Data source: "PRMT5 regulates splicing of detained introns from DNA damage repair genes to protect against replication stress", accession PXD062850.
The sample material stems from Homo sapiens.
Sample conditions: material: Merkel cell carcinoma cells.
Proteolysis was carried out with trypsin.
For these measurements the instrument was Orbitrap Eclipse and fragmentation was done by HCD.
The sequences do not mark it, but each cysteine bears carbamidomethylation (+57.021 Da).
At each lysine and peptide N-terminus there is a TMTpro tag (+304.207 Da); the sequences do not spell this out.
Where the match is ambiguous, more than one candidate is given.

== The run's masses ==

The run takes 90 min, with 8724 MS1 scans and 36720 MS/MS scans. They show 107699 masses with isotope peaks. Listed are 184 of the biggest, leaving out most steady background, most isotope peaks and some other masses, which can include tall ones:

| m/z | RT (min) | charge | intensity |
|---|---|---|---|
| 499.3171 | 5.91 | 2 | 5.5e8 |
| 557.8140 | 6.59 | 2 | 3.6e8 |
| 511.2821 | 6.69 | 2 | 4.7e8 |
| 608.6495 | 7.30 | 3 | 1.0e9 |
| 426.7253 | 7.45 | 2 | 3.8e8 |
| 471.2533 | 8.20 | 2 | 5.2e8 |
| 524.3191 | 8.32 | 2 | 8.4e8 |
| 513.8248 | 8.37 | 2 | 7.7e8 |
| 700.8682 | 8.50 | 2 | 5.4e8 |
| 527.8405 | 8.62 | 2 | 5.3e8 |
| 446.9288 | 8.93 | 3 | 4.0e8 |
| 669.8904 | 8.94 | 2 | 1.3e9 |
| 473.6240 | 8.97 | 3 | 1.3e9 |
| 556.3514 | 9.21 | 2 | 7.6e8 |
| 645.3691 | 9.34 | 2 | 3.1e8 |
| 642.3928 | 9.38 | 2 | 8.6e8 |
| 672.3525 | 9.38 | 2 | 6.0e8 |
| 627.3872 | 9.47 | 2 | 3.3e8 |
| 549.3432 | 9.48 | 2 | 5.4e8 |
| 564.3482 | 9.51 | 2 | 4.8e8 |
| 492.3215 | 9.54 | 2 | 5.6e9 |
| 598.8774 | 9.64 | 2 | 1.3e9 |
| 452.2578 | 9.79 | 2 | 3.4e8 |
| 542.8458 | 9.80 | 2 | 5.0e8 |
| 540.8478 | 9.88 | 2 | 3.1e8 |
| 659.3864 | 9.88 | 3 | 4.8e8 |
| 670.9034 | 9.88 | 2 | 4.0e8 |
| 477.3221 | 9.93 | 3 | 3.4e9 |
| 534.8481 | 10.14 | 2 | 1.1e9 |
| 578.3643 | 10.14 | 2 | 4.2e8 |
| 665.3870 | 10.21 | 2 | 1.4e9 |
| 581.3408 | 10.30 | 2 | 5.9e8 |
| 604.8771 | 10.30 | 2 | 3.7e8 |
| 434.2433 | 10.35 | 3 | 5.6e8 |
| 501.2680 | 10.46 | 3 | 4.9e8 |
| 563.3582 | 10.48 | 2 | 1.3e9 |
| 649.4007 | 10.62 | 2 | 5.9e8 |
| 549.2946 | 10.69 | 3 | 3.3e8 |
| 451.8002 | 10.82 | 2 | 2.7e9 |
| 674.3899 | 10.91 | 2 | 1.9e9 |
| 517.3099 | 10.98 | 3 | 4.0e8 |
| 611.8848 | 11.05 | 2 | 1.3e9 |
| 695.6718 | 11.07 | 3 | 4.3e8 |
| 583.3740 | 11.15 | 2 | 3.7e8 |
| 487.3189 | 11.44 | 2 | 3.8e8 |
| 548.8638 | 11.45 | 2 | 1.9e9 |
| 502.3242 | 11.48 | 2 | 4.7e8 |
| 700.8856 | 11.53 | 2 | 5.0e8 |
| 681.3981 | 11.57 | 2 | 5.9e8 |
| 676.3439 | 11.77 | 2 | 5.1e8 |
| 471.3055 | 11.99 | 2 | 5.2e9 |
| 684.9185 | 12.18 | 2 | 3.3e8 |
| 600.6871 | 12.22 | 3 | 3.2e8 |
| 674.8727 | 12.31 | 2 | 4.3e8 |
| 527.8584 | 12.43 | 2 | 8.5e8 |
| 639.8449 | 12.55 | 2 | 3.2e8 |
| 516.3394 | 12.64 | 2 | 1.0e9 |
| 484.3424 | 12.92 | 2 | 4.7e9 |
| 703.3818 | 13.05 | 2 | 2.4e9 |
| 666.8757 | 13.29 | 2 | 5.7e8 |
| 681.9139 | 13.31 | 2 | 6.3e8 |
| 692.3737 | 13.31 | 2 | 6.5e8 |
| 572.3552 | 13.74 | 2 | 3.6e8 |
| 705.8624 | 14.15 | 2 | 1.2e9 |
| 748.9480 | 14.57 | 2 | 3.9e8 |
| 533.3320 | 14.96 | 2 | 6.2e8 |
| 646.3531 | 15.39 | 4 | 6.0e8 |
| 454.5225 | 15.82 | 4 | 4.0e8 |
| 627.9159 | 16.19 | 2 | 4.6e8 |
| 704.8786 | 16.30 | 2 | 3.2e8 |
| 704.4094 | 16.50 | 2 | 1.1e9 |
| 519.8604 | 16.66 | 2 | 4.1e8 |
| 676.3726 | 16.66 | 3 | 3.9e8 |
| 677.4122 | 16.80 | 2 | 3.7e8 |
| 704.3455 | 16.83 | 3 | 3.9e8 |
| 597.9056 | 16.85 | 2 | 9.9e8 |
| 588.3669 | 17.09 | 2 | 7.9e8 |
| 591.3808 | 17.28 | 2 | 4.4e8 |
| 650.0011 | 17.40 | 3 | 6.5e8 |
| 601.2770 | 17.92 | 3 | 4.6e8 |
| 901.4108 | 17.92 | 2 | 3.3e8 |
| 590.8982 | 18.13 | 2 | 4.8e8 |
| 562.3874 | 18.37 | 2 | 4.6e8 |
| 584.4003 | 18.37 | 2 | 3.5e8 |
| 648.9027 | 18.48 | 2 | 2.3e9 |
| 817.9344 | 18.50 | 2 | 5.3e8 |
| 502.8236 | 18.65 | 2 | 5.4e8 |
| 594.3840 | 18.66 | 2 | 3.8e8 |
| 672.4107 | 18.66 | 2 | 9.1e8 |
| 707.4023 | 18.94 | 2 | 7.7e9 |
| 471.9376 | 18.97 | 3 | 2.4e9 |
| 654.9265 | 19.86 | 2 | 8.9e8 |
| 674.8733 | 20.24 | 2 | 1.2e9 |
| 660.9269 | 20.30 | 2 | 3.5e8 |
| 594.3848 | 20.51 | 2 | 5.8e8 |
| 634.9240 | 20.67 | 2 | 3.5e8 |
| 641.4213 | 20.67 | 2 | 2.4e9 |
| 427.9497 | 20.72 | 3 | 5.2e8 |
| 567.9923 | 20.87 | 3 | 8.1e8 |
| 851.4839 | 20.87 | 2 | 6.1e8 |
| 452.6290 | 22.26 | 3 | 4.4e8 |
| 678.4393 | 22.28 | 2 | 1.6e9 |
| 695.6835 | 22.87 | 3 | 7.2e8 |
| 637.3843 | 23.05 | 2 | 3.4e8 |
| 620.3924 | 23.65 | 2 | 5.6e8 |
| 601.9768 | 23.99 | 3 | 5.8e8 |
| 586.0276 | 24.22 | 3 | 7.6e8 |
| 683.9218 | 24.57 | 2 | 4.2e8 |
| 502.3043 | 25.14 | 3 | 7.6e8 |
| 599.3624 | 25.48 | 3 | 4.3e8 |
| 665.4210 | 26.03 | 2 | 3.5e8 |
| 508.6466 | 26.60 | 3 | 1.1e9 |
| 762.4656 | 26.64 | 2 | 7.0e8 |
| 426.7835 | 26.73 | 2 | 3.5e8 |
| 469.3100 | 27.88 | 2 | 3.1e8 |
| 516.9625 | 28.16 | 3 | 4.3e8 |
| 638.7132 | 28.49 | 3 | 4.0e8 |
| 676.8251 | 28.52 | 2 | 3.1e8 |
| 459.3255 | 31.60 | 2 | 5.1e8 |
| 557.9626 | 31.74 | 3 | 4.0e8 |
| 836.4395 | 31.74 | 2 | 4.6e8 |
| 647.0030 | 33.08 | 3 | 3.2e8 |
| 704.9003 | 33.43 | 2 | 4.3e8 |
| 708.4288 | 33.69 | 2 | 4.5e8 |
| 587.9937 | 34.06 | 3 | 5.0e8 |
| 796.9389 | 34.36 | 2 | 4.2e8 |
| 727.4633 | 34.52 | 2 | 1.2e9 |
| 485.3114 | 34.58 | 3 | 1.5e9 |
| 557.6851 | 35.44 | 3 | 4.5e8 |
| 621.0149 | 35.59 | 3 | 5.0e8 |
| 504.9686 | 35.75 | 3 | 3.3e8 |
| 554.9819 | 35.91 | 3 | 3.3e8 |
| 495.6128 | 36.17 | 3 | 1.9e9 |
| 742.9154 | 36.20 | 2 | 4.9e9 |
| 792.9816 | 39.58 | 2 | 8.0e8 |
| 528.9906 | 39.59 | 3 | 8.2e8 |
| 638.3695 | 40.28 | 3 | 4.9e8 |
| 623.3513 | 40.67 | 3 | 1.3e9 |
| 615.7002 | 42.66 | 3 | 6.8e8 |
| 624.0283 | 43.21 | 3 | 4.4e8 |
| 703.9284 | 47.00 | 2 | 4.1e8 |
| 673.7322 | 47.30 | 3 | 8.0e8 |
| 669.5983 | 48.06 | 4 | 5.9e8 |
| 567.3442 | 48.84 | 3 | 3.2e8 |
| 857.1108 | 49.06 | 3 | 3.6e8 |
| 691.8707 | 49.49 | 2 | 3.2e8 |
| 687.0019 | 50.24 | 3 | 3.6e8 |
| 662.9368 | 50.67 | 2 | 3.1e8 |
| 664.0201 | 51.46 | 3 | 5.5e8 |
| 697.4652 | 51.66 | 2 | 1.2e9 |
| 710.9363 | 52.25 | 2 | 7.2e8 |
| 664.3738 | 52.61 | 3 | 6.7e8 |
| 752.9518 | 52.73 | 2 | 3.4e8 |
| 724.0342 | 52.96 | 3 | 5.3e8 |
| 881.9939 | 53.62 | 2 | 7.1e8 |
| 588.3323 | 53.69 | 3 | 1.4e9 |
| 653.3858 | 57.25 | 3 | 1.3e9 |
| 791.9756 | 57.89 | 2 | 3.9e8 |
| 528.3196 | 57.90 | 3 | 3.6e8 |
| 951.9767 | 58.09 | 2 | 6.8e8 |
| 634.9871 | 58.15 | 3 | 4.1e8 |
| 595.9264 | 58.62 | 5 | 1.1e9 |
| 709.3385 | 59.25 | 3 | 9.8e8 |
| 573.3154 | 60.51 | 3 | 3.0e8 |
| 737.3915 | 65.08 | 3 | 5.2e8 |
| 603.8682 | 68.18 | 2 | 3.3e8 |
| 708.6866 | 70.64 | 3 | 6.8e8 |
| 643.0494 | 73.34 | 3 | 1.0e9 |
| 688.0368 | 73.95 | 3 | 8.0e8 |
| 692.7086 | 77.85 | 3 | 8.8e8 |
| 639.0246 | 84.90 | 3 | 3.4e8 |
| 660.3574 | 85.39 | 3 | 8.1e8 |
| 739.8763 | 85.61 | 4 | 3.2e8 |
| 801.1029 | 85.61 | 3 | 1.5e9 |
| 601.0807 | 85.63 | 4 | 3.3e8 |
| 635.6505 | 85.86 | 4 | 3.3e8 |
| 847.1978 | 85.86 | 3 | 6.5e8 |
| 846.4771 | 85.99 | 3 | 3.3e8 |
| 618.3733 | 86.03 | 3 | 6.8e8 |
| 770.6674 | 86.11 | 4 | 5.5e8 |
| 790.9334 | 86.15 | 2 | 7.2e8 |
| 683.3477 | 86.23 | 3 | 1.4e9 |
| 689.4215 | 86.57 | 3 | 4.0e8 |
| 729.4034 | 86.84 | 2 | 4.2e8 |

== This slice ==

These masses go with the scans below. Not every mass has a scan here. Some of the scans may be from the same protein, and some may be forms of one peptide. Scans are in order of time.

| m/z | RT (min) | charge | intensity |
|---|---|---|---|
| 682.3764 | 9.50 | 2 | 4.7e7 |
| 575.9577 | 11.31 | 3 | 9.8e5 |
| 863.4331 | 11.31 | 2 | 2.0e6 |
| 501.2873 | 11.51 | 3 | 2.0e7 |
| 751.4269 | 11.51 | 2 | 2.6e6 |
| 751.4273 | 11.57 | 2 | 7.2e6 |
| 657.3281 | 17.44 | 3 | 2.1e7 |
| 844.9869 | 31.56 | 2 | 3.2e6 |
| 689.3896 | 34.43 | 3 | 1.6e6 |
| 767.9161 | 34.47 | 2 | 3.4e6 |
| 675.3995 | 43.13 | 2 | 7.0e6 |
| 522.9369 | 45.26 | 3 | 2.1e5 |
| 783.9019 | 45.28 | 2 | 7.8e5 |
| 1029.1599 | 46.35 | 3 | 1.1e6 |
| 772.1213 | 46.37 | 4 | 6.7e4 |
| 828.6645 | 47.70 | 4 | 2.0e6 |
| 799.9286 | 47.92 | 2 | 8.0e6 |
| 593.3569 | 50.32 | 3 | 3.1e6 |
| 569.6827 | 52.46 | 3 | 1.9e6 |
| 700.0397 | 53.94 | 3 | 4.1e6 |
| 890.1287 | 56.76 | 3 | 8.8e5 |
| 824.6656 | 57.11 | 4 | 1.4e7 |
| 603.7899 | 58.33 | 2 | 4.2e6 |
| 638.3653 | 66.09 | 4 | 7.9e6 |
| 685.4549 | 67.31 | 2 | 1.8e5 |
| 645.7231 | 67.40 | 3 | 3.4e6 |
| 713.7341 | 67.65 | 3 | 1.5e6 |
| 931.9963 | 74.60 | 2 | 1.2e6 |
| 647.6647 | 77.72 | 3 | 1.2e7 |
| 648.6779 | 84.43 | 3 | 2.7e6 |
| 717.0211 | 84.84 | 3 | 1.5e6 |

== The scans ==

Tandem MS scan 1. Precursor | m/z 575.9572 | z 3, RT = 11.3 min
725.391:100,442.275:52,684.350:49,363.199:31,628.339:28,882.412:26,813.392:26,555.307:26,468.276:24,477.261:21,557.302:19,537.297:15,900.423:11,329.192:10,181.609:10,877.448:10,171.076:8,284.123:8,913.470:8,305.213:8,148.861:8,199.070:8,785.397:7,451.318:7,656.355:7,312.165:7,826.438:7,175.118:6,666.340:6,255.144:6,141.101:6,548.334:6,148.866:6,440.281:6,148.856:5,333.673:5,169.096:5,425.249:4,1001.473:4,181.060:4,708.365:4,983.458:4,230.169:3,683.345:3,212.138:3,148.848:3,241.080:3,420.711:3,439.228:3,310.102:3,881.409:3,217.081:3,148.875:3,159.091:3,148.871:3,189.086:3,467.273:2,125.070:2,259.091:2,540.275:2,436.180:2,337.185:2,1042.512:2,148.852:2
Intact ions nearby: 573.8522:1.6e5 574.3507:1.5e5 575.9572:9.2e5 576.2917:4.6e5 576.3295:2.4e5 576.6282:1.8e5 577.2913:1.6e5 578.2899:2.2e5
Putative IDs:
#1 YSEESTPADLGPR (secure, 99%)
Fragment ions: 725.391 [y7]; 442.275 [y4]; 684.350 [b3]; 363.199 [y7(2+)]; 628.339 [y6]; 882.412 [b5-18]; 813.392 [b4]; 555.307 [b2]; 468.276 [b1]; 557.302 [y5]; 537.297 [b2-18]; 900.423 [b5]; 329.192 [y3]; 171.076 [int. ST-18]; 284.123 [int. PAD]; 913.470 [y9]; 305.213 [cleaved tag]; 199.070 [int. SE-18]; 785.397 [a4]; 656.355 [a3]; 312.165 [y3-17]; 826.438 [y8]; 175.118 [y1]; 666.340 [b3-18]; 255.144 [y2-17]; 141.101 [int. PA-28]; 440.281 [a1]; 169.096 [int. PA]; 425.249 [y4-17]; 1001.473 [b6]; 708.365 [y7-17]; 983.458 [b6-18]; 241.080 [int. EE-18]; 217.081 [int. SE]; 189.086 [int. ST]; 259.091 [int. EE]; 540.275 [y5-17]; 1042.512 [y10]

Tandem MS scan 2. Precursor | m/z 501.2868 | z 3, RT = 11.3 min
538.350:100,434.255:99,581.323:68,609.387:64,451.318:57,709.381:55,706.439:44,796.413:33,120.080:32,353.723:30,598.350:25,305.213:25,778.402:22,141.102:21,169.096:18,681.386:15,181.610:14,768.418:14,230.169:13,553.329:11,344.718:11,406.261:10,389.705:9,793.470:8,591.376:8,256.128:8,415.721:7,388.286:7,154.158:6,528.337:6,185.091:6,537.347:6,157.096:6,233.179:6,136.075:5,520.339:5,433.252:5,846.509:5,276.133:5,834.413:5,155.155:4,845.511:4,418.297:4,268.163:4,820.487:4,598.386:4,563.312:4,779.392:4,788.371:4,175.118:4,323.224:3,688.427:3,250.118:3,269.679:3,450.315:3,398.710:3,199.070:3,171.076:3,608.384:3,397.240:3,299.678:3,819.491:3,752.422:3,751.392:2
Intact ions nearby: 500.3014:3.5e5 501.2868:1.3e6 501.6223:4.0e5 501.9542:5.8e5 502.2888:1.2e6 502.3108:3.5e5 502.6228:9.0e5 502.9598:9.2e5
Putative IDs:
#1 EFQSPASK (secure, 99%)
Fragment ions: 538.350 [y2]; 434.255 [b1]; 581.323 [b2]; 609.387 [y3]; 451.318 [y1]; 709.381 [b3]; 706.439 [y4]; 796.413 [b4]; 120.080 [imm. F]; 353.723 [y4(2+)]; 305.213 [cleaved tag]; 778.402 [b4-18]; 141.102 [int. PA-28]; 169.096 [int. PA]; 681.386 [a3]; 768.418 [a4]; 553.329 [a2]; 344.718 [y4-18(2+)]; 406.261 [a1]; 793.470 [y5]; 591.376 [y3-18]; 256.128 [int. SPA]; 185.091 [int. SP]; 157.096 [int. SP-28]; 520.339 [y2-18]; 276.133 [int. FQ]; 563.312 [b2-18]; 779.392 [b4-17]; 688.427 [y4-18]; 269.679 [y2(2+)]; 397.240 [y5(2+)]

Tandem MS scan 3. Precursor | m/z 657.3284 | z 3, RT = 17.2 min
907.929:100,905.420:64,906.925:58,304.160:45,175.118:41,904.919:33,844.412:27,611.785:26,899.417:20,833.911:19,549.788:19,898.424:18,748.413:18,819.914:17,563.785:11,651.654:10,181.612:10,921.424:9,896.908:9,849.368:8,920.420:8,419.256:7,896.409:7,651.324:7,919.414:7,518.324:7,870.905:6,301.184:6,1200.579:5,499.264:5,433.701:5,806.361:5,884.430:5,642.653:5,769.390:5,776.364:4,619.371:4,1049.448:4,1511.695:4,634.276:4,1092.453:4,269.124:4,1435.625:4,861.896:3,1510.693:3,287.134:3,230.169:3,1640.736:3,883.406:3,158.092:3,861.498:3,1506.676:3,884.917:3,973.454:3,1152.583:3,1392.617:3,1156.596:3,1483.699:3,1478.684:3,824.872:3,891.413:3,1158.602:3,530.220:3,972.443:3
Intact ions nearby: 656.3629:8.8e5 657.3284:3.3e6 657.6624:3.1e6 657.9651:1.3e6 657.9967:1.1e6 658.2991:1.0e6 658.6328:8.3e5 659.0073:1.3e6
Putative IDs: no reliable match

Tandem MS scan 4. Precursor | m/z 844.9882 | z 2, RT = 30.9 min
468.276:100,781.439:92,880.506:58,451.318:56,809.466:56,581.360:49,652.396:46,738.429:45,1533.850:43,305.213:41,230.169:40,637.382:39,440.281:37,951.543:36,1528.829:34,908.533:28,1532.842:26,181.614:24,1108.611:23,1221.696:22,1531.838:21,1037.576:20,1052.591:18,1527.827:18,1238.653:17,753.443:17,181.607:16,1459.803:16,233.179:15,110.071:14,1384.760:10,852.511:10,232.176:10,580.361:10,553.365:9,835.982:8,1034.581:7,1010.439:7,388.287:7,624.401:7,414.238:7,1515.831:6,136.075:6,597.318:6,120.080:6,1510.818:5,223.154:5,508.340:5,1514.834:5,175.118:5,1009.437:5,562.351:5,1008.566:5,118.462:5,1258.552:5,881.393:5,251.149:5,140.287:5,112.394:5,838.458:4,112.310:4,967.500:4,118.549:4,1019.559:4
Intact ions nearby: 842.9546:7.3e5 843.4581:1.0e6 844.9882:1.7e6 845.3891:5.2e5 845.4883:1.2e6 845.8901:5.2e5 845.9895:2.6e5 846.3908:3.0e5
Putative IDs:
#1 YLAEVATGEK (secure, 99%)
Fragment ions: 468.276 [b1]; 781.439 [b4]; 880.506 [b5]; 451.318 [y1]; 809.466 [y5]; 581.360 [b2]; 652.396 [b3]; 738.429 [y4]; 305.213 [cleaved tag]; 637.382 [y3]; 440.281 [a1]; 951.543 [b6]; 908.533 [y6]; 1108.611 [y8]; 1221.696 [y9]; 1037.576 [y7]; 1052.591 [b7]; 1238.653 [b9]; 753.443 [a4]; 852.511 [a5]; 580.361 [y2]; 553.365 [a2]; 835.982 [precursor-18(2+)]; 1034.581 [b7-18]; 624.401 [a3]; 136.075 [imm. Y]; 562.351 [y2-18]; 1019.559 [y7-18]

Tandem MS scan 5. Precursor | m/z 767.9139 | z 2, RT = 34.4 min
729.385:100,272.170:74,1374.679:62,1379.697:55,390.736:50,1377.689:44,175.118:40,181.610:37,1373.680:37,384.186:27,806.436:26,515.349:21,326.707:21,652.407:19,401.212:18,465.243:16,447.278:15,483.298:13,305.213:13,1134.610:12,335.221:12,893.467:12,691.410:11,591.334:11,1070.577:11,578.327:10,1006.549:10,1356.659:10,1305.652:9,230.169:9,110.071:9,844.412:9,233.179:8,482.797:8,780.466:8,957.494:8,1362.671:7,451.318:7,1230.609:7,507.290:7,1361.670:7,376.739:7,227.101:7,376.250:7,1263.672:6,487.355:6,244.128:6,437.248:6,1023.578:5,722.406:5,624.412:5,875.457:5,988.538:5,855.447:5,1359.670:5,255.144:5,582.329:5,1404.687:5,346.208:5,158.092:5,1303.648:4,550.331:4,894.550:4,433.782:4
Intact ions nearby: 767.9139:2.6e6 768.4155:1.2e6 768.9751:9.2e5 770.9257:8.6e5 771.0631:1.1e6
Putative IDs:
#1 CLLDSLQPER (secure, 98%)
Fragment ions: 729.385 [y6]; 175.118 [y1]; 384.186 [y3-17]; 806.436 [b4]; 401.212 [y3]; 465.243 [b1]; 305.213 [cleaved tag]; 1134.610 [b7]; 893.467 [b5]; 691.410 [b3]; 1070.577 [y9]; 578.327 [b2]; 1006.549 [b6]; 844.412 [y7]; 957.494 [y8]; 437.248 [a1]; 875.457 [b5-18]; 988.538 [b6-18]; 158.092 [y1-17]; 550.331 [a2]

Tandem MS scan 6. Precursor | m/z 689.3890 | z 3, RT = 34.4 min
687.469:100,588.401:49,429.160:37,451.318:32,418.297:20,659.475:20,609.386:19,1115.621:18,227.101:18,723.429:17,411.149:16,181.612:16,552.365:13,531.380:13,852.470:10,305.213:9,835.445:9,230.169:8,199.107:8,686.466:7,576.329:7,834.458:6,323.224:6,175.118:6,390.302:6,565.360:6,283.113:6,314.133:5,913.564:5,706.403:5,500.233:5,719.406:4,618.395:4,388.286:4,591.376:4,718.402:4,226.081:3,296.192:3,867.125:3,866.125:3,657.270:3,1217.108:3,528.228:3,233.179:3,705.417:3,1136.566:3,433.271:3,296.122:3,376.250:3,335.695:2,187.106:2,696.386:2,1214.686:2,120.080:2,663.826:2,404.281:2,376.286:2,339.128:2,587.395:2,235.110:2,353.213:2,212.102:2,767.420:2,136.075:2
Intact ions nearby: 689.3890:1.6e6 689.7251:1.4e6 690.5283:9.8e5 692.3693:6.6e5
Putative IDs:
#1 LIGVPESDVENGTK (secure, 99%)
Fragment ions: 687.469 [b4]; 588.401 [b3]; 429.160 [int. PESD]; 451.318 [y1]; 418.297 [b1]; 659.475 [a4]; 609.386 [y3]; 1115.621 [b8]; 227.101 [int. PE]; 723.429 [y4]; 552.365 [y2]; 531.380 [b2]; 852.470 [y5]; 305.213 [cleaved tag]; 835.445 [y5-17]; 199.107 [int. PE-28]; 834.458 [y5-18]; 390.302 [a1]; 314.133 [int. PES]; 913.564 [b6]; 706.403 [y4-17]; 591.376 [y3-18]; 296.192 [y3-18(2+)]; 657.270 [int. PESDVE]; 528.228 [int. PESDV]; 705.417 [y4-18]; 1136.566 [y8-17]; 296.122 [int. PES-18]; 1214.686 [b9]; 353.213 [y4-18(2+)]

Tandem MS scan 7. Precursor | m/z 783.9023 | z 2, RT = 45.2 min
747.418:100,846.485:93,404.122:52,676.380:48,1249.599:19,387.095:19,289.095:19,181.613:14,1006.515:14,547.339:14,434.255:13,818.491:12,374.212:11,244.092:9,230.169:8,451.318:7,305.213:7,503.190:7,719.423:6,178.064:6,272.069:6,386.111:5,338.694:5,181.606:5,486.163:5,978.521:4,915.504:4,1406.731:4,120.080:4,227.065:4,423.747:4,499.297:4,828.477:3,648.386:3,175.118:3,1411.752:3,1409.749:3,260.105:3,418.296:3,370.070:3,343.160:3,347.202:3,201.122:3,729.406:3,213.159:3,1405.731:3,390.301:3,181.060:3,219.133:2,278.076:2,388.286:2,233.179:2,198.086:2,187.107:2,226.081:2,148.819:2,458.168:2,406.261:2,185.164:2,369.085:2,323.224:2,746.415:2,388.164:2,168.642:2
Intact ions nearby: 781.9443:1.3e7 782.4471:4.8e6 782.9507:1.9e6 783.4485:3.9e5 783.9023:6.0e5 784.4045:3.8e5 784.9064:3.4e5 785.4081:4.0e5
Putative IDs:
#1 ELEAVCQDVLS (secure, 99%)
Fragment ions: 747.418 [b4]; 846.485 [b5]; 404.122 [int. CQD]; 676.380 [b3]; 1249.599 [b8]; 289.095 [int. CQ]; 1006.515 [b6]; 547.339 [b2]; 434.255 [b1]; 818.491 [a5]; 244.092 [int. QD]; 305.213 [cleaved tag]; 503.190 [int. VCQD]; 719.423 [a4]; 978.521 [a6]; 828.477 [b5-18]; 648.386 [a3]; 260.105 [int. VC]; 343.160 [int. QDV]; 201.122 [y2-18]; 729.406 [b4-18]; 213.159 [int. VL]; 219.133 [y2]; 406.261 [a1]; 185.164 [int. VL-28]; 388.164 [int. VCQ]

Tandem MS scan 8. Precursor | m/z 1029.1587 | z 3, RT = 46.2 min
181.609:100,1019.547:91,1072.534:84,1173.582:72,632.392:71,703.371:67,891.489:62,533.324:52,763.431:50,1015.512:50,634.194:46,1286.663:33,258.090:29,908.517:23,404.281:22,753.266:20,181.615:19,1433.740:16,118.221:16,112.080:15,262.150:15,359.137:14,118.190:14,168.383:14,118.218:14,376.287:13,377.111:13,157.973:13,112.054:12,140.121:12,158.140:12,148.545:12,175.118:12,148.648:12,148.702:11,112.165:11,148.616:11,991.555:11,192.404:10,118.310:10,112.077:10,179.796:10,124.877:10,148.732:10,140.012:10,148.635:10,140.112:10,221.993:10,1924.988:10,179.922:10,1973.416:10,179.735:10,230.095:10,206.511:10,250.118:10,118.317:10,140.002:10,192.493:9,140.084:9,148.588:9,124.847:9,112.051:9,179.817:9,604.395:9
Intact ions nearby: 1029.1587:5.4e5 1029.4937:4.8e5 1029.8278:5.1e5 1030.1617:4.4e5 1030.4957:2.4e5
Putative IDs:
#1 VEVMQQPCTCDFLTGPNTPSSAVSR (secure, 99%)
Fragment ions: 1019.547 [b6]; 1072.534 [y11]; 1173.582 [y12]; 632.392 [b3]; 703.371 [y7]; 891.489 [b5]; 533.324 [b2]; 763.431 [b4]; 1015.512 [y10]; 634.194 [int. PCTCD]; 1286.663 [y13]; 258.090 [int. PC]; 404.281 [b1]; 1433.740 [y14]; 262.150 [y2]; 359.137 [int. PCT]; 376.287 [a1]; 377.111 [int. TCD]; 175.118 [y1]; 991.555 [a6]; 230.095 [int. PC-28]; 604.395 [a3]

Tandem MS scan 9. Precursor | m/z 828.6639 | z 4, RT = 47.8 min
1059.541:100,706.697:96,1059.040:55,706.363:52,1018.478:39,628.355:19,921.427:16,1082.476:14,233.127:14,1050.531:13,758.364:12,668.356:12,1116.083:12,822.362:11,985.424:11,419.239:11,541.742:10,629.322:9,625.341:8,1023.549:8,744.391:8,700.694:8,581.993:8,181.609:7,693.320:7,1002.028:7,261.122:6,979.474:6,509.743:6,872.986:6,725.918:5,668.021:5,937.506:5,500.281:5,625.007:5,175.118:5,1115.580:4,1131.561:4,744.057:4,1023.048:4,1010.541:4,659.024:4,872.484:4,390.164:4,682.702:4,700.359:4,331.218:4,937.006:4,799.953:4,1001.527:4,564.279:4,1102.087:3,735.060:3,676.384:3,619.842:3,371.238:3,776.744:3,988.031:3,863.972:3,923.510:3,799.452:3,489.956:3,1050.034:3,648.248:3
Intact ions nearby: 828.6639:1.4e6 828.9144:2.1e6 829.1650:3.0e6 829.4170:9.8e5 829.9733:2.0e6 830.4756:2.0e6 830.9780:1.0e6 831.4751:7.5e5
Putative IDs:
#1 LSRPERPDLVFEEEDLPYEEEIM[Oxidation]R (secure, 99%)
Fragment ions: 1059.541 [b15(2+) M+1]; 706.697 [b15(3+) M+1]; 1059.040 [b15(2+)]; 706.363 [b15(3+)]; 1018.478 [y8-64]; 628.355 [b8(2+)]; 921.427 [y7-64]; 1082.476 [y8]; 1050.531 [b15-17(2+)]; 758.364 [y6-64]; 668.356 [b14(3+) M+1]; 1116.083 [b16(2+) M+1]; 822.362 [y6]; 985.424 [y7]; 419.239 [b8(3+)]; 541.742 [y8(2+)]; 629.322 [y5-64]; 625.341 [b13(3+) M+1]; 744.391 [b16(3+) M+1]; 581.993 [b12(3+)]; 693.320 [y5]; 1002.028 [b14(2+) M+1]; 509.743 [y8-64(2+)]; 872.986 [b12(2+) M+1]; 725.918 [b10-17(2+)]; 668.021 [b14(3+)]; 937.506 [b13(2+) M+1]; 500.281 [y4-64]; 625.007 [b13(3+)]; 175.118 [y1]; 1115.580 [b16(2+)]; 1131.561 [y9-64]; 744.057 [b16(3+)]; 872.484 [b12(2+)]; 390.164 [int. PYE]; 331.218 [b3(2+)]; 937.006 [b13(2+)]; 799.953 [b11-17(2+) M+1]; 1001.527 [b14(2+)]; 564.279 [y4]; 676.384 [b9-17(2+)]; 619.842 [b8-17(2+)]; 371.238 [y3-64]; 863.972 [b12-17(2+)]; 799.452 [b11-17(2+)]; 489.956 [b10(3+)]; 1050.034 [b15-18(2+)]; 648.248 [int. PYEEE]

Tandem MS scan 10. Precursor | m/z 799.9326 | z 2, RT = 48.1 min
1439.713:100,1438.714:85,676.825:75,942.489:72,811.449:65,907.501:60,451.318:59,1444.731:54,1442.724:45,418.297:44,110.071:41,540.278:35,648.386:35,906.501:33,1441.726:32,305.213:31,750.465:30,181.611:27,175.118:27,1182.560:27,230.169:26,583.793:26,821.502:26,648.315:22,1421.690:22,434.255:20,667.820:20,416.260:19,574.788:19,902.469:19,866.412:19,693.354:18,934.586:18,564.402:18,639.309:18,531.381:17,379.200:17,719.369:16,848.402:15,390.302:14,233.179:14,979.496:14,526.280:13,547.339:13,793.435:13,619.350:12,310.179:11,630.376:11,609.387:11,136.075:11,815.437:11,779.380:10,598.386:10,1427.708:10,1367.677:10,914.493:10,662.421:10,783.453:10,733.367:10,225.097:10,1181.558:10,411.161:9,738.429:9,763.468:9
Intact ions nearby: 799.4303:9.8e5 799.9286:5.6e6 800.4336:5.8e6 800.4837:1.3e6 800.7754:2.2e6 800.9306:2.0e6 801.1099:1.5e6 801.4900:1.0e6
Putative IDs:
#1 LCDLTFEQIR (probable, 90%)
Fragment ions: 418.297 [b1]; 906.501 [y7]; 305.213 [cleaved tag]; 175.118 [y1]; 416.260 [y3]; 693.354 [b3]; 390.302 [a1]; 1181.558 [y9]

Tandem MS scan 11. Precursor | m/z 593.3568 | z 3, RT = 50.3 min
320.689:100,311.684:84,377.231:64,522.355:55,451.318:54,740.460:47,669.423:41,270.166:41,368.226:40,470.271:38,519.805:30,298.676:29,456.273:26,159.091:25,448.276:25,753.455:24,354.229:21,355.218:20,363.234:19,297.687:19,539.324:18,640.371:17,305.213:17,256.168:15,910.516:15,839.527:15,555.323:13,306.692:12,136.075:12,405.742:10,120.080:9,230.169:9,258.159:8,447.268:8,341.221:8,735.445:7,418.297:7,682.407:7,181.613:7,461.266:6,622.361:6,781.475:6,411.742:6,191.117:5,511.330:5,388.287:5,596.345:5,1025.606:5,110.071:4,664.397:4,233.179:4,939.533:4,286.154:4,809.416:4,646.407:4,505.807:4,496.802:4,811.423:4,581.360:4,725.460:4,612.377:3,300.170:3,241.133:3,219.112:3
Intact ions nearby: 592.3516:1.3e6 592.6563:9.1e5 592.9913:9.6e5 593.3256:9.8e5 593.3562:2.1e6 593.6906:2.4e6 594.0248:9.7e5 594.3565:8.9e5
Putative IDs:
#1 PHTLWVAFAK (secure, 99%)
Fragment ions: 320.689 [b3(2+)]; 311.684 [b3-18(2+)]; 377.231 [b4(2+)]; 522.355 [y2]; 451.318 [y1]; 740.460 [y4]; 669.423 [y3]; 270.166 [b2(2+)]; 368.226 [b4-18(2+)]; 470.271 [b5(2+)]; 519.805 [b6(2+)]; 159.091 [imm. W]; 753.455 [b4]; 539.324 [b2]; 640.371 [b3]; 305.213 [cleaved tag]; 839.527 [y5]; 555.323 [b7(2+)]; 120.080 [imm. F]; 258.159 [int. WV-28]; 735.445 [b4-18]; 461.266 [b5-18(2+)]; 622.361 [b3-18]; 191.117 [int. AF-28]; 511.330 [a2]; 1025.606 [y6]; 110.071 [imm. H]; 939.533 [b5]; 286.154 [int. WV]; 725.460 [a4]; 612.377 [a3]; 300.170 [int. LW]; 219.112 [int. AF]

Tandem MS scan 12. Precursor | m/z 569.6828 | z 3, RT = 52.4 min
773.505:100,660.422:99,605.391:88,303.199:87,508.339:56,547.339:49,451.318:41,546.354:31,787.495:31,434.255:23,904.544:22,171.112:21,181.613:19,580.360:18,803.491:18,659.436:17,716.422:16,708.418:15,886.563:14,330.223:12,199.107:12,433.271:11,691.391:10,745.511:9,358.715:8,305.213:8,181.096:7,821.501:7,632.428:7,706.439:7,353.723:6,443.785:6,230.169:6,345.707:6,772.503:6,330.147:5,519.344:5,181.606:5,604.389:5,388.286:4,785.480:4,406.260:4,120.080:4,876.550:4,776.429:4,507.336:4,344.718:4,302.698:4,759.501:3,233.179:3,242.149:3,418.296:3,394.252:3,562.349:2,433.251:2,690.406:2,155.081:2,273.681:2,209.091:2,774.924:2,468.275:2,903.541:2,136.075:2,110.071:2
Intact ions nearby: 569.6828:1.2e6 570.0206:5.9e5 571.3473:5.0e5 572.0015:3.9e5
Putative IDs:
#1 EILLMPTPGK (secure, 99%)
Fragment ions: 773.505 [b4]; 660.422 [b3]; 605.391 [y3]; 303.199 [y3(2+)]; 508.339 [y2]; 547.339 [b2]; 451.318 [y1]; 434.255 [b1]; 904.544 [b5]; 171.112 [int. PT-28]; 803.491 [y5]; 199.107 [int. PT]; 745.511 [a4]; 305.213 [cleaved tag]; 181.096 [int. PT-18]; 632.428 [a3]; 706.439 [y4]; 353.723 [y4(2+)]; 330.147 [int. MPT]; 519.344 [a2]; 785.480 [y5-18]; 406.260 [a1]; 876.550 [a5]; 344.718 [y4-18(2+)]; 155.081 [int. PG]
Probable second peptide in the scan: QLLQVIQEK, charge 3, m/z 569.69; its peaks: 546.354 [b2]; 580.360 [y2]; 659.436 [b3]; 708.418 [y3]; 787.495 [b4]; 821.501 [y4]; 886.563 [b5]

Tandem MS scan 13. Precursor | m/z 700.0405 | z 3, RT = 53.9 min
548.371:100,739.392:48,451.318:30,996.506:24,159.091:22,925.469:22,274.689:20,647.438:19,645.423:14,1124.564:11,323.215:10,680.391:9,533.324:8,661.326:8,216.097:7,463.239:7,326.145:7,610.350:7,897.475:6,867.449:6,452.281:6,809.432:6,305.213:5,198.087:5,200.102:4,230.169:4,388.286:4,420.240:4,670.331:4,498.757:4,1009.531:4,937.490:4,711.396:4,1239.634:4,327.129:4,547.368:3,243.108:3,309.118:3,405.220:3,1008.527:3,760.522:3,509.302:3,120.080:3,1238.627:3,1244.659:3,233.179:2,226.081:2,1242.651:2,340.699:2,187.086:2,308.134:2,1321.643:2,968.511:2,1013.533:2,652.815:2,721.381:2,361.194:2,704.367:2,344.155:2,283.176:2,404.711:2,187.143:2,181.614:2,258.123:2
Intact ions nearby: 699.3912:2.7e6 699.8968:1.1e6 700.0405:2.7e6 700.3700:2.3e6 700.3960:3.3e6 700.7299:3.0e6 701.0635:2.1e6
Putative IDs:
#1 DLFEQALDGCPPK (secure, 99%)
Fragment ions: 548.371 [y2]; 451.318 [y1]; 274.689 [y2(2+)]; 645.423 [y3]; 323.215 [y3(2+)]; 680.391 [b3]; 533.324 [b2]; 809.432 [b4]; 305.213 [cleaved tag]; 200.102 [int. QA]; 420.240 [b1]; 1009.531 [b6 M+1]; 937.490 [b5]; 1008.527 [b6]; 120.080 [imm. F]
Probable second peptide in the scan: FGTEWAQNTIVPK, charge 3, m/z 700.39; its peaks: 509.302 [b2]; 610.350 [b3]; 647.438 [y3]; 739.392 [b4]; 760.522 [y4]; 925.469 [b5]; 996.506 [b6]; 1124.564 [b7]

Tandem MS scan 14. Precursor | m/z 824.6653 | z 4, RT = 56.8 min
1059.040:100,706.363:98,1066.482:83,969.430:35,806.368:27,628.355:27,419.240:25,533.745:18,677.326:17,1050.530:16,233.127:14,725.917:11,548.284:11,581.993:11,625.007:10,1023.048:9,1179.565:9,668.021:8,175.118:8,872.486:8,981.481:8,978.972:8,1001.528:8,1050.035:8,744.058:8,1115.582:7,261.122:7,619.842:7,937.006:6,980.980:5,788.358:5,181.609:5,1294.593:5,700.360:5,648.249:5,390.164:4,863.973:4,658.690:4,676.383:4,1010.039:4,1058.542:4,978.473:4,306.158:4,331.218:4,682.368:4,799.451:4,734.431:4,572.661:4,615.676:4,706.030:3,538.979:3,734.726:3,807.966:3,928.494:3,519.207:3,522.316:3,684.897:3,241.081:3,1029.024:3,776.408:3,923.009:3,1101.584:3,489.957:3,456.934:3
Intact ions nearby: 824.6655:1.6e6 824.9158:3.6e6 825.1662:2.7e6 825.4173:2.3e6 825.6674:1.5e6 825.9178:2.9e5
Relative to scan 9, this peptide measures about 15.99 Da lighter. The peaks in common include that scan's b13(3+), b14(2+), b14(3+), b15(2+), b15(3+), b16(2+), b16(3+) and y1. Moved by the same mass: that scan's y4 to 548.284, y5 to 677.326, y6 to 806.368, y7 to 969.430, y8 to 1066.482.
Putative IDs:
#1 LSRPERPDLVFEEEDLPYEEEIMR (secure, 99%)
Fragment ions: 1059.040 [b15(2+)]; 706.363 [b15(3+)]; 1066.482 [y8]; 969.430 [y7]; 806.368 [y6]; 628.355 [b8(2+)]; 419.240 [y3]; 533.745 [y8(2+)]; 677.326 [y5]; 1050.530 [b15-17(2+)]; 233.127 [int. PY-28]; 725.917 [b10-17(2+)]; 548.284 [y4]; 581.993 [b12(3+)]; 625.007 [b13(3+)]; 1179.565 [y9]; 668.021 [b14(3+)]; 175.118 [y1]; 872.486 [b12(2+)]; 1001.528 [b14(2+)]; 1050.035 [b15-18(2+)]; 744.058 [b16(3+)]; 1115.582 [b16(2+)]; 261.122 [int. PY]; 619.842 [b8-17(2+)]; 937.006 [b13(2+)]; 788.358 [y6-18]; 1294.593 [y10]; 648.249 [int. PYEEE]; 390.164 [int. PYE]; 863.973 [b12-17(2+)]; 676.383 [b9-17(2+)]; 306.158 [y2]; 331.218 [b3(2+)]; 799.451 [b11-17(2+)]; 734.431 [b10(2+)]; 538.979 [b11(3+)]; 807.966 [b11(2+)]; 928.494 [b13-17(2+)]; 519.207 [int. PYEE]; 522.316 [b6(2+)]; 684.897 [b9(2+)]; 776.408 [b17(3+)]; 489.957 [b10(3+)]; 456.934 [b9(3+)]

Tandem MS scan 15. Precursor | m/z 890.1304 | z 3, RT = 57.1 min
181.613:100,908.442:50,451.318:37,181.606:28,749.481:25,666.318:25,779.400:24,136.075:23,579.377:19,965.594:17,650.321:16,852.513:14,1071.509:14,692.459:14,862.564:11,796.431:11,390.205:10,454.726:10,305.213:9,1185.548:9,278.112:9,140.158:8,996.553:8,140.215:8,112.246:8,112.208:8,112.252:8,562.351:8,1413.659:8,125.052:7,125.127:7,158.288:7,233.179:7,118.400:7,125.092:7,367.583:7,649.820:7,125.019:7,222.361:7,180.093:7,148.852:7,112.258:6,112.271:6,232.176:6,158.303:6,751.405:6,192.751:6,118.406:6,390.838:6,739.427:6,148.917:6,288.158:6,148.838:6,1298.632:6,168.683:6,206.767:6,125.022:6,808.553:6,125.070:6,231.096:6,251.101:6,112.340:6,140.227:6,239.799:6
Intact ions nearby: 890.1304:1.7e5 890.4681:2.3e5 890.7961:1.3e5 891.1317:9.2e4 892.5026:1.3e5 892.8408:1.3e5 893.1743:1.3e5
Putative IDs:
#1 GSCGLEYNLDYTELGLQK (secure, 99%)
Fragment ions: 908.442 [b6]; 451.318 [y1]; 749.481 [y4]; 666.318 [b4]; 779.400 [b5]; 136.075 [imm. Y]; 579.377 [y2]; 1071.509 [b7]; 692.459 [y3]; 862.564 [y5]; 305.213 [cleaved tag]; 1185.548 [b8]; 562.351 [y2-17]; 1413.659 [b10]; 751.405 [a5]; 1298.632 [b9]

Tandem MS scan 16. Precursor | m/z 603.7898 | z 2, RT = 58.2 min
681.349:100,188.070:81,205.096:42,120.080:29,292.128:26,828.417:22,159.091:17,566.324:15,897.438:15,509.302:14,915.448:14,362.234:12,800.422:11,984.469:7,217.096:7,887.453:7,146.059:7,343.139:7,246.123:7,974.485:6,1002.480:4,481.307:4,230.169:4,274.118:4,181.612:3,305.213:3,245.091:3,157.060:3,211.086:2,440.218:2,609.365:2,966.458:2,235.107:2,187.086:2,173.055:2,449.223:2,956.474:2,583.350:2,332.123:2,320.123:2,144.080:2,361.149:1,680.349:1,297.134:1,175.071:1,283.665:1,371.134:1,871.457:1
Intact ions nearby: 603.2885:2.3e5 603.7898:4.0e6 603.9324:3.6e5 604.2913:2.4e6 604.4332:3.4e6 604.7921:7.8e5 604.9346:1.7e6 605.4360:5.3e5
Putative IDs:
#1 GFGDFSSW (secure, 99%)
Fragment ions: 681.349 [b4]; 205.096 [y1]; 120.080 [imm. F]; 292.128 [y2]; 828.417 [b5]; 159.091 [imm. W]; 566.324 [b3]; 897.438 [b6-18]; 509.302 [b2]; 915.448 [b6]; 362.234 [b1]; 800.422 [a5]; 984.469 [b7-18]; 217.096 [int. FS-18]; 887.453 [a6]; 974.485 [a7]; 1002.480 [b7]; 481.307 [a2]; 274.118 [y2-18]; 305.213 [cleaved tag]; 157.060 [int. SS-18]; 235.107 [int. FS]; 187.086 [y1-18]; 173.055 [int. GD]; 320.123 [int. FGD]; 361.149 [y3-18]; 175.071 [int. SS]

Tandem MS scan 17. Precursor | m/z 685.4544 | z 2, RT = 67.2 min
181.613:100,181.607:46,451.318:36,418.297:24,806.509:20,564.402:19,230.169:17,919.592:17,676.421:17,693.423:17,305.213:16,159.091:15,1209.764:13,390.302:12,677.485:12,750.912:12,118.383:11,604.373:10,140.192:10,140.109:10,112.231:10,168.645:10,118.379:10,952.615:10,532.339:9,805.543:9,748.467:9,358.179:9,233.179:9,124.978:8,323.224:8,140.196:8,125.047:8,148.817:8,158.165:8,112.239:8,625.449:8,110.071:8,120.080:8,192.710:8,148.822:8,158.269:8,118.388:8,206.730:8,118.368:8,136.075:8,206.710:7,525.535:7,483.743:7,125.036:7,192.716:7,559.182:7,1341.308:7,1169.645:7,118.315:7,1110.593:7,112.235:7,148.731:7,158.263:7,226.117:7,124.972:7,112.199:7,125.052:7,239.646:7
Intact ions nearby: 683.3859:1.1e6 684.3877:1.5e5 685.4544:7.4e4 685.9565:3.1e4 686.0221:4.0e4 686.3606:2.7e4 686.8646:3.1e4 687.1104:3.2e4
Putative IDs:
#1 IAGFIIK (probable, 85%)
#2 something else (outside chance, 15%)
Fragment ions: 451.318 [y1]; 418.297 [b1]; 806.509 [b5]; 564.402 [y2]; 919.592 [b6]; 693.423 [b4]; 305.213 [cleaved tag]; 390.302 [a1]; 677.485 [y3]; 952.615 [y6]; 120.080 [imm. F]

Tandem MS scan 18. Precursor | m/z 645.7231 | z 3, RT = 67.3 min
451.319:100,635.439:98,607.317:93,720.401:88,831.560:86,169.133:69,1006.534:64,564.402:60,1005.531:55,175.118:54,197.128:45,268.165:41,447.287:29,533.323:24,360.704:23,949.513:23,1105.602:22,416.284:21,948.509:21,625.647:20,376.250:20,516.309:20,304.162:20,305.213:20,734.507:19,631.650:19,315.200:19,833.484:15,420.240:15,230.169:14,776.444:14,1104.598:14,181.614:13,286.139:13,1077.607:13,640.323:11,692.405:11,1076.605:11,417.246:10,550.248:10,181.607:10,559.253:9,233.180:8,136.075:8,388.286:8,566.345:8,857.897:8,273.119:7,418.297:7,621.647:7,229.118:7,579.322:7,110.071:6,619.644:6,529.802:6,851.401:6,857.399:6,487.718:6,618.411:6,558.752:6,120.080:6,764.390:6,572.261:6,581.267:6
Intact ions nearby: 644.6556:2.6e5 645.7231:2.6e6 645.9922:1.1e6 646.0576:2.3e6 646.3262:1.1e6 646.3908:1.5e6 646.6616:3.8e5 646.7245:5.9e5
Putative IDs:
#1 AACLLDGVPVALK (secure, 99%)
Fragment ions: 451.319 [y1]; 635.439 [y3]; 607.317 [b3]; 720.401 [b4]; 831.560 [y5]; 169.133 [int. VP-28]; 1006.534 [b7 M+1]; 564.402 [y2]; 1005.531 [b7]; 197.128 [int. VP]; 268.165 [int. PVA]; 447.287 [b2]; 949.513 [b6 M+1]; 416.284 [y5(2+)]; 948.509 [b6]; 376.250 [b1]; 305.213 [cleaved tag]; 734.507 [y4]; 833.484 [b5]; 1104.598 [b8]; 286.139 [int. LDG]; 1077.607 [a8 M+1]; 692.405 [a4]; 1076.605 [a8]; 229.118 [int. LD]; 579.322 [a3]; 618.411 [y3-17]

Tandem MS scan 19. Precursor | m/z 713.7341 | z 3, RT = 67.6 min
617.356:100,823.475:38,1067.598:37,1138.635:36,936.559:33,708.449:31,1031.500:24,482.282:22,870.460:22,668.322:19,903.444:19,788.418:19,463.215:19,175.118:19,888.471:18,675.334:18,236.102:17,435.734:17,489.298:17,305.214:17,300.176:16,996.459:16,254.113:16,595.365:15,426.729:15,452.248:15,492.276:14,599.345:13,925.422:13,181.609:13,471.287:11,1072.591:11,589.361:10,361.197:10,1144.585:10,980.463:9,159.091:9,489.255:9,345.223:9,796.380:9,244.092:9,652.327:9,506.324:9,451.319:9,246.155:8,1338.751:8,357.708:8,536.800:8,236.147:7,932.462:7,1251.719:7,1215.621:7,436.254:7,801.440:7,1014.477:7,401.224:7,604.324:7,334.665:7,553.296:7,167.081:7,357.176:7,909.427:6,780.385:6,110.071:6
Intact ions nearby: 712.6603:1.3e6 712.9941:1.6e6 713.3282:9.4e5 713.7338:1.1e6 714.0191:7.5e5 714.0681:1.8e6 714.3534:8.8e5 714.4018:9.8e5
Putative IDs:
#1 PSQPSSLAMLDLLHVAR (secure, 99%)
Fragment ions: 617.356 [b3]; 823.475 [y7]; 1067.598 [y9]; 1138.635 [y10]; 936.559 [y8]; 708.449 [y6]; 482.282 [y4]; 870.460 [b6-18]; 175.118 [y1]; 888.471 [b6]; 489.298 [b2]; 305.214 [cleaved tag]; 595.365 [y5]; 599.345 [b3-18]; 471.287 [b2-18]; 1072.591 [b8]; 589.361 [a3]; 345.223 [y3]; 246.155 [y2]; 1338.751 [y12]; 1251.719 [y11]; 801.440 [b5]; 110.071 [imm. H]

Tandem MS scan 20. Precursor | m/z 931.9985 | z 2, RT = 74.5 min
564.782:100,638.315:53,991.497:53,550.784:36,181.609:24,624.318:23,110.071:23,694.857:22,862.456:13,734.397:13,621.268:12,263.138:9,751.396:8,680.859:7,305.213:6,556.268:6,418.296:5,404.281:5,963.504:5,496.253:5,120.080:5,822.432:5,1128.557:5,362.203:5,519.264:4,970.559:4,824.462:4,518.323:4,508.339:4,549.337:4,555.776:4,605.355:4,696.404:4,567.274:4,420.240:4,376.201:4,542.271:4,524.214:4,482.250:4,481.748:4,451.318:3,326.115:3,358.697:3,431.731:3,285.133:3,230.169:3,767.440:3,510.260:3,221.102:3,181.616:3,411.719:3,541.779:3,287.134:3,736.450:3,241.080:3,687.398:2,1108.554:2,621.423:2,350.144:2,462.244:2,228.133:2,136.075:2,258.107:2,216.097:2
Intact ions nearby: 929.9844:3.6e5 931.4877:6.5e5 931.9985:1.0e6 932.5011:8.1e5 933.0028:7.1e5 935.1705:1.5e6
Putative IDs:
#1 VNSEQEHFLIVPF (secure, 99%)
Fragment ions: 564.782 [b7(2+)]; 638.315 [b8(2+)]; 991.497 [b6]; 110.071 [imm. H]; 694.857 [b9(2+)]; 862.456 [b5]; 734.397 [b4]; 263.138 [y2]; 751.396 [b10(2+)]; 305.213 [cleaved tag]; 556.268 [b7-17(2+)]; 404.281 [b1]; 963.504 [a6]; 120.080 [imm. F]; 1128.557 [b7]; 362.203 [y3]; 518.323 [b2]; 555.776 [b7-18(2+)]; 605.355 [b3]; 285.133 [int. HF]; 258.107 [int. EQ]

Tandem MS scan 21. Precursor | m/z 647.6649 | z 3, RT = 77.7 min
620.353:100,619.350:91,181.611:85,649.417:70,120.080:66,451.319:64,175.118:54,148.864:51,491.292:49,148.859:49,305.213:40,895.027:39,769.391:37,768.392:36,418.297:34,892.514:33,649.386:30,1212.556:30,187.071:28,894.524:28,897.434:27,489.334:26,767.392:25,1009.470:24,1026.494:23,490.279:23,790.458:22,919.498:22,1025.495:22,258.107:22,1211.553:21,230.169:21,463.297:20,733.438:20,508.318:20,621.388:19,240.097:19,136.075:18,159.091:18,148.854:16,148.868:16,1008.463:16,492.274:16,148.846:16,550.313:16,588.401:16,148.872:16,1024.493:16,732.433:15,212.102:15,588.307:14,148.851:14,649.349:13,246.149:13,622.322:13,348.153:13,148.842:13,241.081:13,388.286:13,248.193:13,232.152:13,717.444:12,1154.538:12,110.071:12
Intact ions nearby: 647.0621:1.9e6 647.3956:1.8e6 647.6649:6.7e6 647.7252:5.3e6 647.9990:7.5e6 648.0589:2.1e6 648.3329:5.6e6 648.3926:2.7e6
Putative IDs:
#1 WQIGEQEFEALMR (probable, 90%)
Fragment ions: 619.350 [b2]; 120.080 [imm. F]; 175.118 [y1]; 491.292 [b1]; 305.213 [cleaved tag]; 490.279 [y4]; 463.297 [a1]; 159.091 [imm. W]; 732.433 [b3]

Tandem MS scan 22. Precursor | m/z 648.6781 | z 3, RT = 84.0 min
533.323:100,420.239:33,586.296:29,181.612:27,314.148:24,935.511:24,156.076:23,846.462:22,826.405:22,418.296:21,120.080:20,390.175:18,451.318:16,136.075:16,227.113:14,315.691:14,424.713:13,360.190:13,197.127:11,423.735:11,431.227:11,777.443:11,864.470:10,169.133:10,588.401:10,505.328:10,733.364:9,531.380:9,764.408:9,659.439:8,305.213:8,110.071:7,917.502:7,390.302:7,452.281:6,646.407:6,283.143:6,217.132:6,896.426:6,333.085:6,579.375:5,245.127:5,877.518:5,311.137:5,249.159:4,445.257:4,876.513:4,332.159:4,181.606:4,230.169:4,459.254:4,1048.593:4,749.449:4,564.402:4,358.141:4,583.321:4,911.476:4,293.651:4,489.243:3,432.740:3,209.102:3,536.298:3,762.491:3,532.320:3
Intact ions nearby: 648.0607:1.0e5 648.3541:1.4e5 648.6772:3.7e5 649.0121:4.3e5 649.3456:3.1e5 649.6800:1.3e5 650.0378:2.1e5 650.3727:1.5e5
Putative IDs:
#1 DIPFSAIYFPVYAH (secure, 99%)
Fragment ions: 533.323 [b2]; 420.239 [b1]; 586.296 [y5]; 314.148 [int. PFS-18]; 935.511 [b6]; 156.076 [y1]; 846.462 [b5-18]; 120.080 [imm. F]; 390.175 [y3]; 136.075 [imm. Y]; 227.113 [y2]; 360.190 [int. PVY]; 197.127 [int. PV]; 431.227 [int. PVYA]; 777.443 [b4]; 864.470 [b5]; 169.133 [int. PV-28]; 505.328 [a2]; 733.364 [y6]; 305.213 [cleaved tag]; 110.071 [imm. H]; 917.502 [b6-18]; 283.143 [int. YF-28]; 896.426 [y7]; 245.127 [y4(2+)]; 311.137 [int. YF]; 332.159 [int. PFS]; 1048.593 [b7]; 749.449 [a4]; 293.651 [y5(2+)]; 489.243 [y4]; 209.102 [y2-18]

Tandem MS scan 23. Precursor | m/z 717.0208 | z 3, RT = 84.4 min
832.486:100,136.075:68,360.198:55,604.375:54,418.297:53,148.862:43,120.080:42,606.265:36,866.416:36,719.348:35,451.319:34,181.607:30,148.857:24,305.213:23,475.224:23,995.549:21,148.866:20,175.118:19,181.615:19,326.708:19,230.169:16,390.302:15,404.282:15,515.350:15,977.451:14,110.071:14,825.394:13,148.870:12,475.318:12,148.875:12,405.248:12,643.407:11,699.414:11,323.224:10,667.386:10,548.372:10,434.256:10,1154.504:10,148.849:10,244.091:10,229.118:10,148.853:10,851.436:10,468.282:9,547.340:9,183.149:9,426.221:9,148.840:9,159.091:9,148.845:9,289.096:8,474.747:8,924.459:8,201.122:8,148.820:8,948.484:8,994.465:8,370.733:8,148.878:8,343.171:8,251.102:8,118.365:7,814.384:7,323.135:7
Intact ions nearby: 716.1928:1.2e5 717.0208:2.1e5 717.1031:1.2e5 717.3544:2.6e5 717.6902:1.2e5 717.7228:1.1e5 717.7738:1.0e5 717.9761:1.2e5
Putative IDs:
#1 LWLDYCQFLMDQGR (secure, 99%)
Fragment ions: 832.486 [b4]; 136.075 [imm. Y]; 360.198 [y3]; 604.375 [b2]; 418.297 [b1]; 120.080 [imm. F]; 606.265 [y5]; 866.416 [y7]; 719.348 [y6]; 305.213 [cleaved tag]; 475.224 [y4]; 995.549 [b5]; 175.118 [y1]; 390.302 [a1]; 977.451 [y8-17]; 1154.504 [y9]; 244.091 [int. DQ]; 229.118 [int. LD]; 159.091 [imm. W]; 289.096 [int. CQ]; 201.122 [int. LD-28]; 994.465 [y8]; 343.171 [y3-17]

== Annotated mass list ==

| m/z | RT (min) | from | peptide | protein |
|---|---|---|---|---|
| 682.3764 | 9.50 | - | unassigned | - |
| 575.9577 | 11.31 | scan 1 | YSEESTPADLGPR | SHROOM2 |
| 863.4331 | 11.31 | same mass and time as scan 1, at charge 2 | YSEESTPADLGPR | SHROOM2 |
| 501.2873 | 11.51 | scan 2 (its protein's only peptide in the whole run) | EFQSPASK | TUT1 (rests on one peptide) |
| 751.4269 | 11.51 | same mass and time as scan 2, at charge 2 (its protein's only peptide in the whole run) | EFQSPASK | TUT1 (rests on one peptide) |
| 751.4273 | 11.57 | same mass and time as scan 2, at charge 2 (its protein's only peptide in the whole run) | EFQSPASK | TUT1 (rests on one peptide) |
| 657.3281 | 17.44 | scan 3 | unassigned | - |
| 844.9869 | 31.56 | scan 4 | YLAEVATGEK | YWHAG |
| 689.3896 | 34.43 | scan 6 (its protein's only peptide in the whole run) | LIGVPESDVENGTK | L1RE1 (rests on one peptide) |
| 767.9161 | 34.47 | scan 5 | CLLDSLQPER | SHROOM2 |
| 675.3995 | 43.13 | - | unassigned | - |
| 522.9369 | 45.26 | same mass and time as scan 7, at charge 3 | ELEAVCQDVLS | YWHAG |
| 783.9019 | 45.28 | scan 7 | ELEAVCQDVLS | YWHAG |
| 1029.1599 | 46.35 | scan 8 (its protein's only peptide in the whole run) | VEVMQQPCTCDFLTGPNTPSSAVSR | KCNH6 (rests on one peptide) |
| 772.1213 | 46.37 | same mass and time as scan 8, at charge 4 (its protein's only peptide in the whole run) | VEVMQQPCTCDFLTGPNTPSSAVSR | KCNH6 (rests on one peptide) |
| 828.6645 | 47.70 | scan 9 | LSRPERPDLVFEEEDLPYEEEIM[Oxidation]R | XAB2 |
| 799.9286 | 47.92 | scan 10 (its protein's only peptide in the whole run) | LCDLTFEQIR | GDE1 (rests on one peptide) |
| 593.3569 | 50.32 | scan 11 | PHTLWVAFAK | XAB2 |
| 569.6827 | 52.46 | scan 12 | EILLMPTPGK | ALK |
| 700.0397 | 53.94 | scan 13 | DLFEQALDGCPPK | XAB2 |
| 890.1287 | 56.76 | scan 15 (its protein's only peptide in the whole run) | GSCGLEYNLDYTELGLQK | SARAF (rests on one peptide) |
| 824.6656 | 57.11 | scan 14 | LSRPERPDLVFEEEDLPYEEEIMR | XAB2 |
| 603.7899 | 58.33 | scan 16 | GFGDFSSW | PPIL2 |
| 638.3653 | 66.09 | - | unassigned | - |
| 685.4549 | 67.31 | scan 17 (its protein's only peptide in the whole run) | IAGFIIK | FSIP2 (rests on one peptide) |
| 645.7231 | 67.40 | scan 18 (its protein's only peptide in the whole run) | AACLLDGVPVALK | NEK7 (rests on one peptide) |
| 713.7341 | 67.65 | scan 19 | PSQPSSLAMLDLLHVAR | ALK |
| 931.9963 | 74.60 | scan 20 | VNSEQEHFLIVPF | ADD1 |
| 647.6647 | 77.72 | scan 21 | WQIGEQEFEALMR | ADD1 |
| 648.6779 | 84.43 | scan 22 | DIPFSAIYFPVYAH | SLC25A12 |
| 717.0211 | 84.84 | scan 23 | LWLDYCQFLMDQGR | XAB2 |

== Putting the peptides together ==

- Scans 1 and 5: 2 peptides of Protein Shroom2 (SHROOM2, Q13796). These scans cover residues 1021-1033 and 1605-1614 of its 1616 residues.
- Scans 4 and 7: 2 peptides of 14-3-3 protein gamma (YWHAG, P61981). These scans cover residues 92-102 and 133-142 of its 247 residues.
- Scans 9, 11, 13, 14 and 23: 4 peptides of Pre-mRNA-splicing factor SYF1 (XAB2, Q9HCS7). These scans cover residues 7-30, 112-125, 394-403 and 578-590 of its 855 residues.
- Scans 12 and 19: 2 peptides of ALK tyrosine kinase receptor (ALK, Q9UM73). These scans cover residues 374-383 and 1215-1231 of its 1620 residues.
- Scans 20 and 21: 2 peptides of Alpha-adducin (ADD1, P35611). These scans cover residues 173-185 and 370-382 of its 737 residues.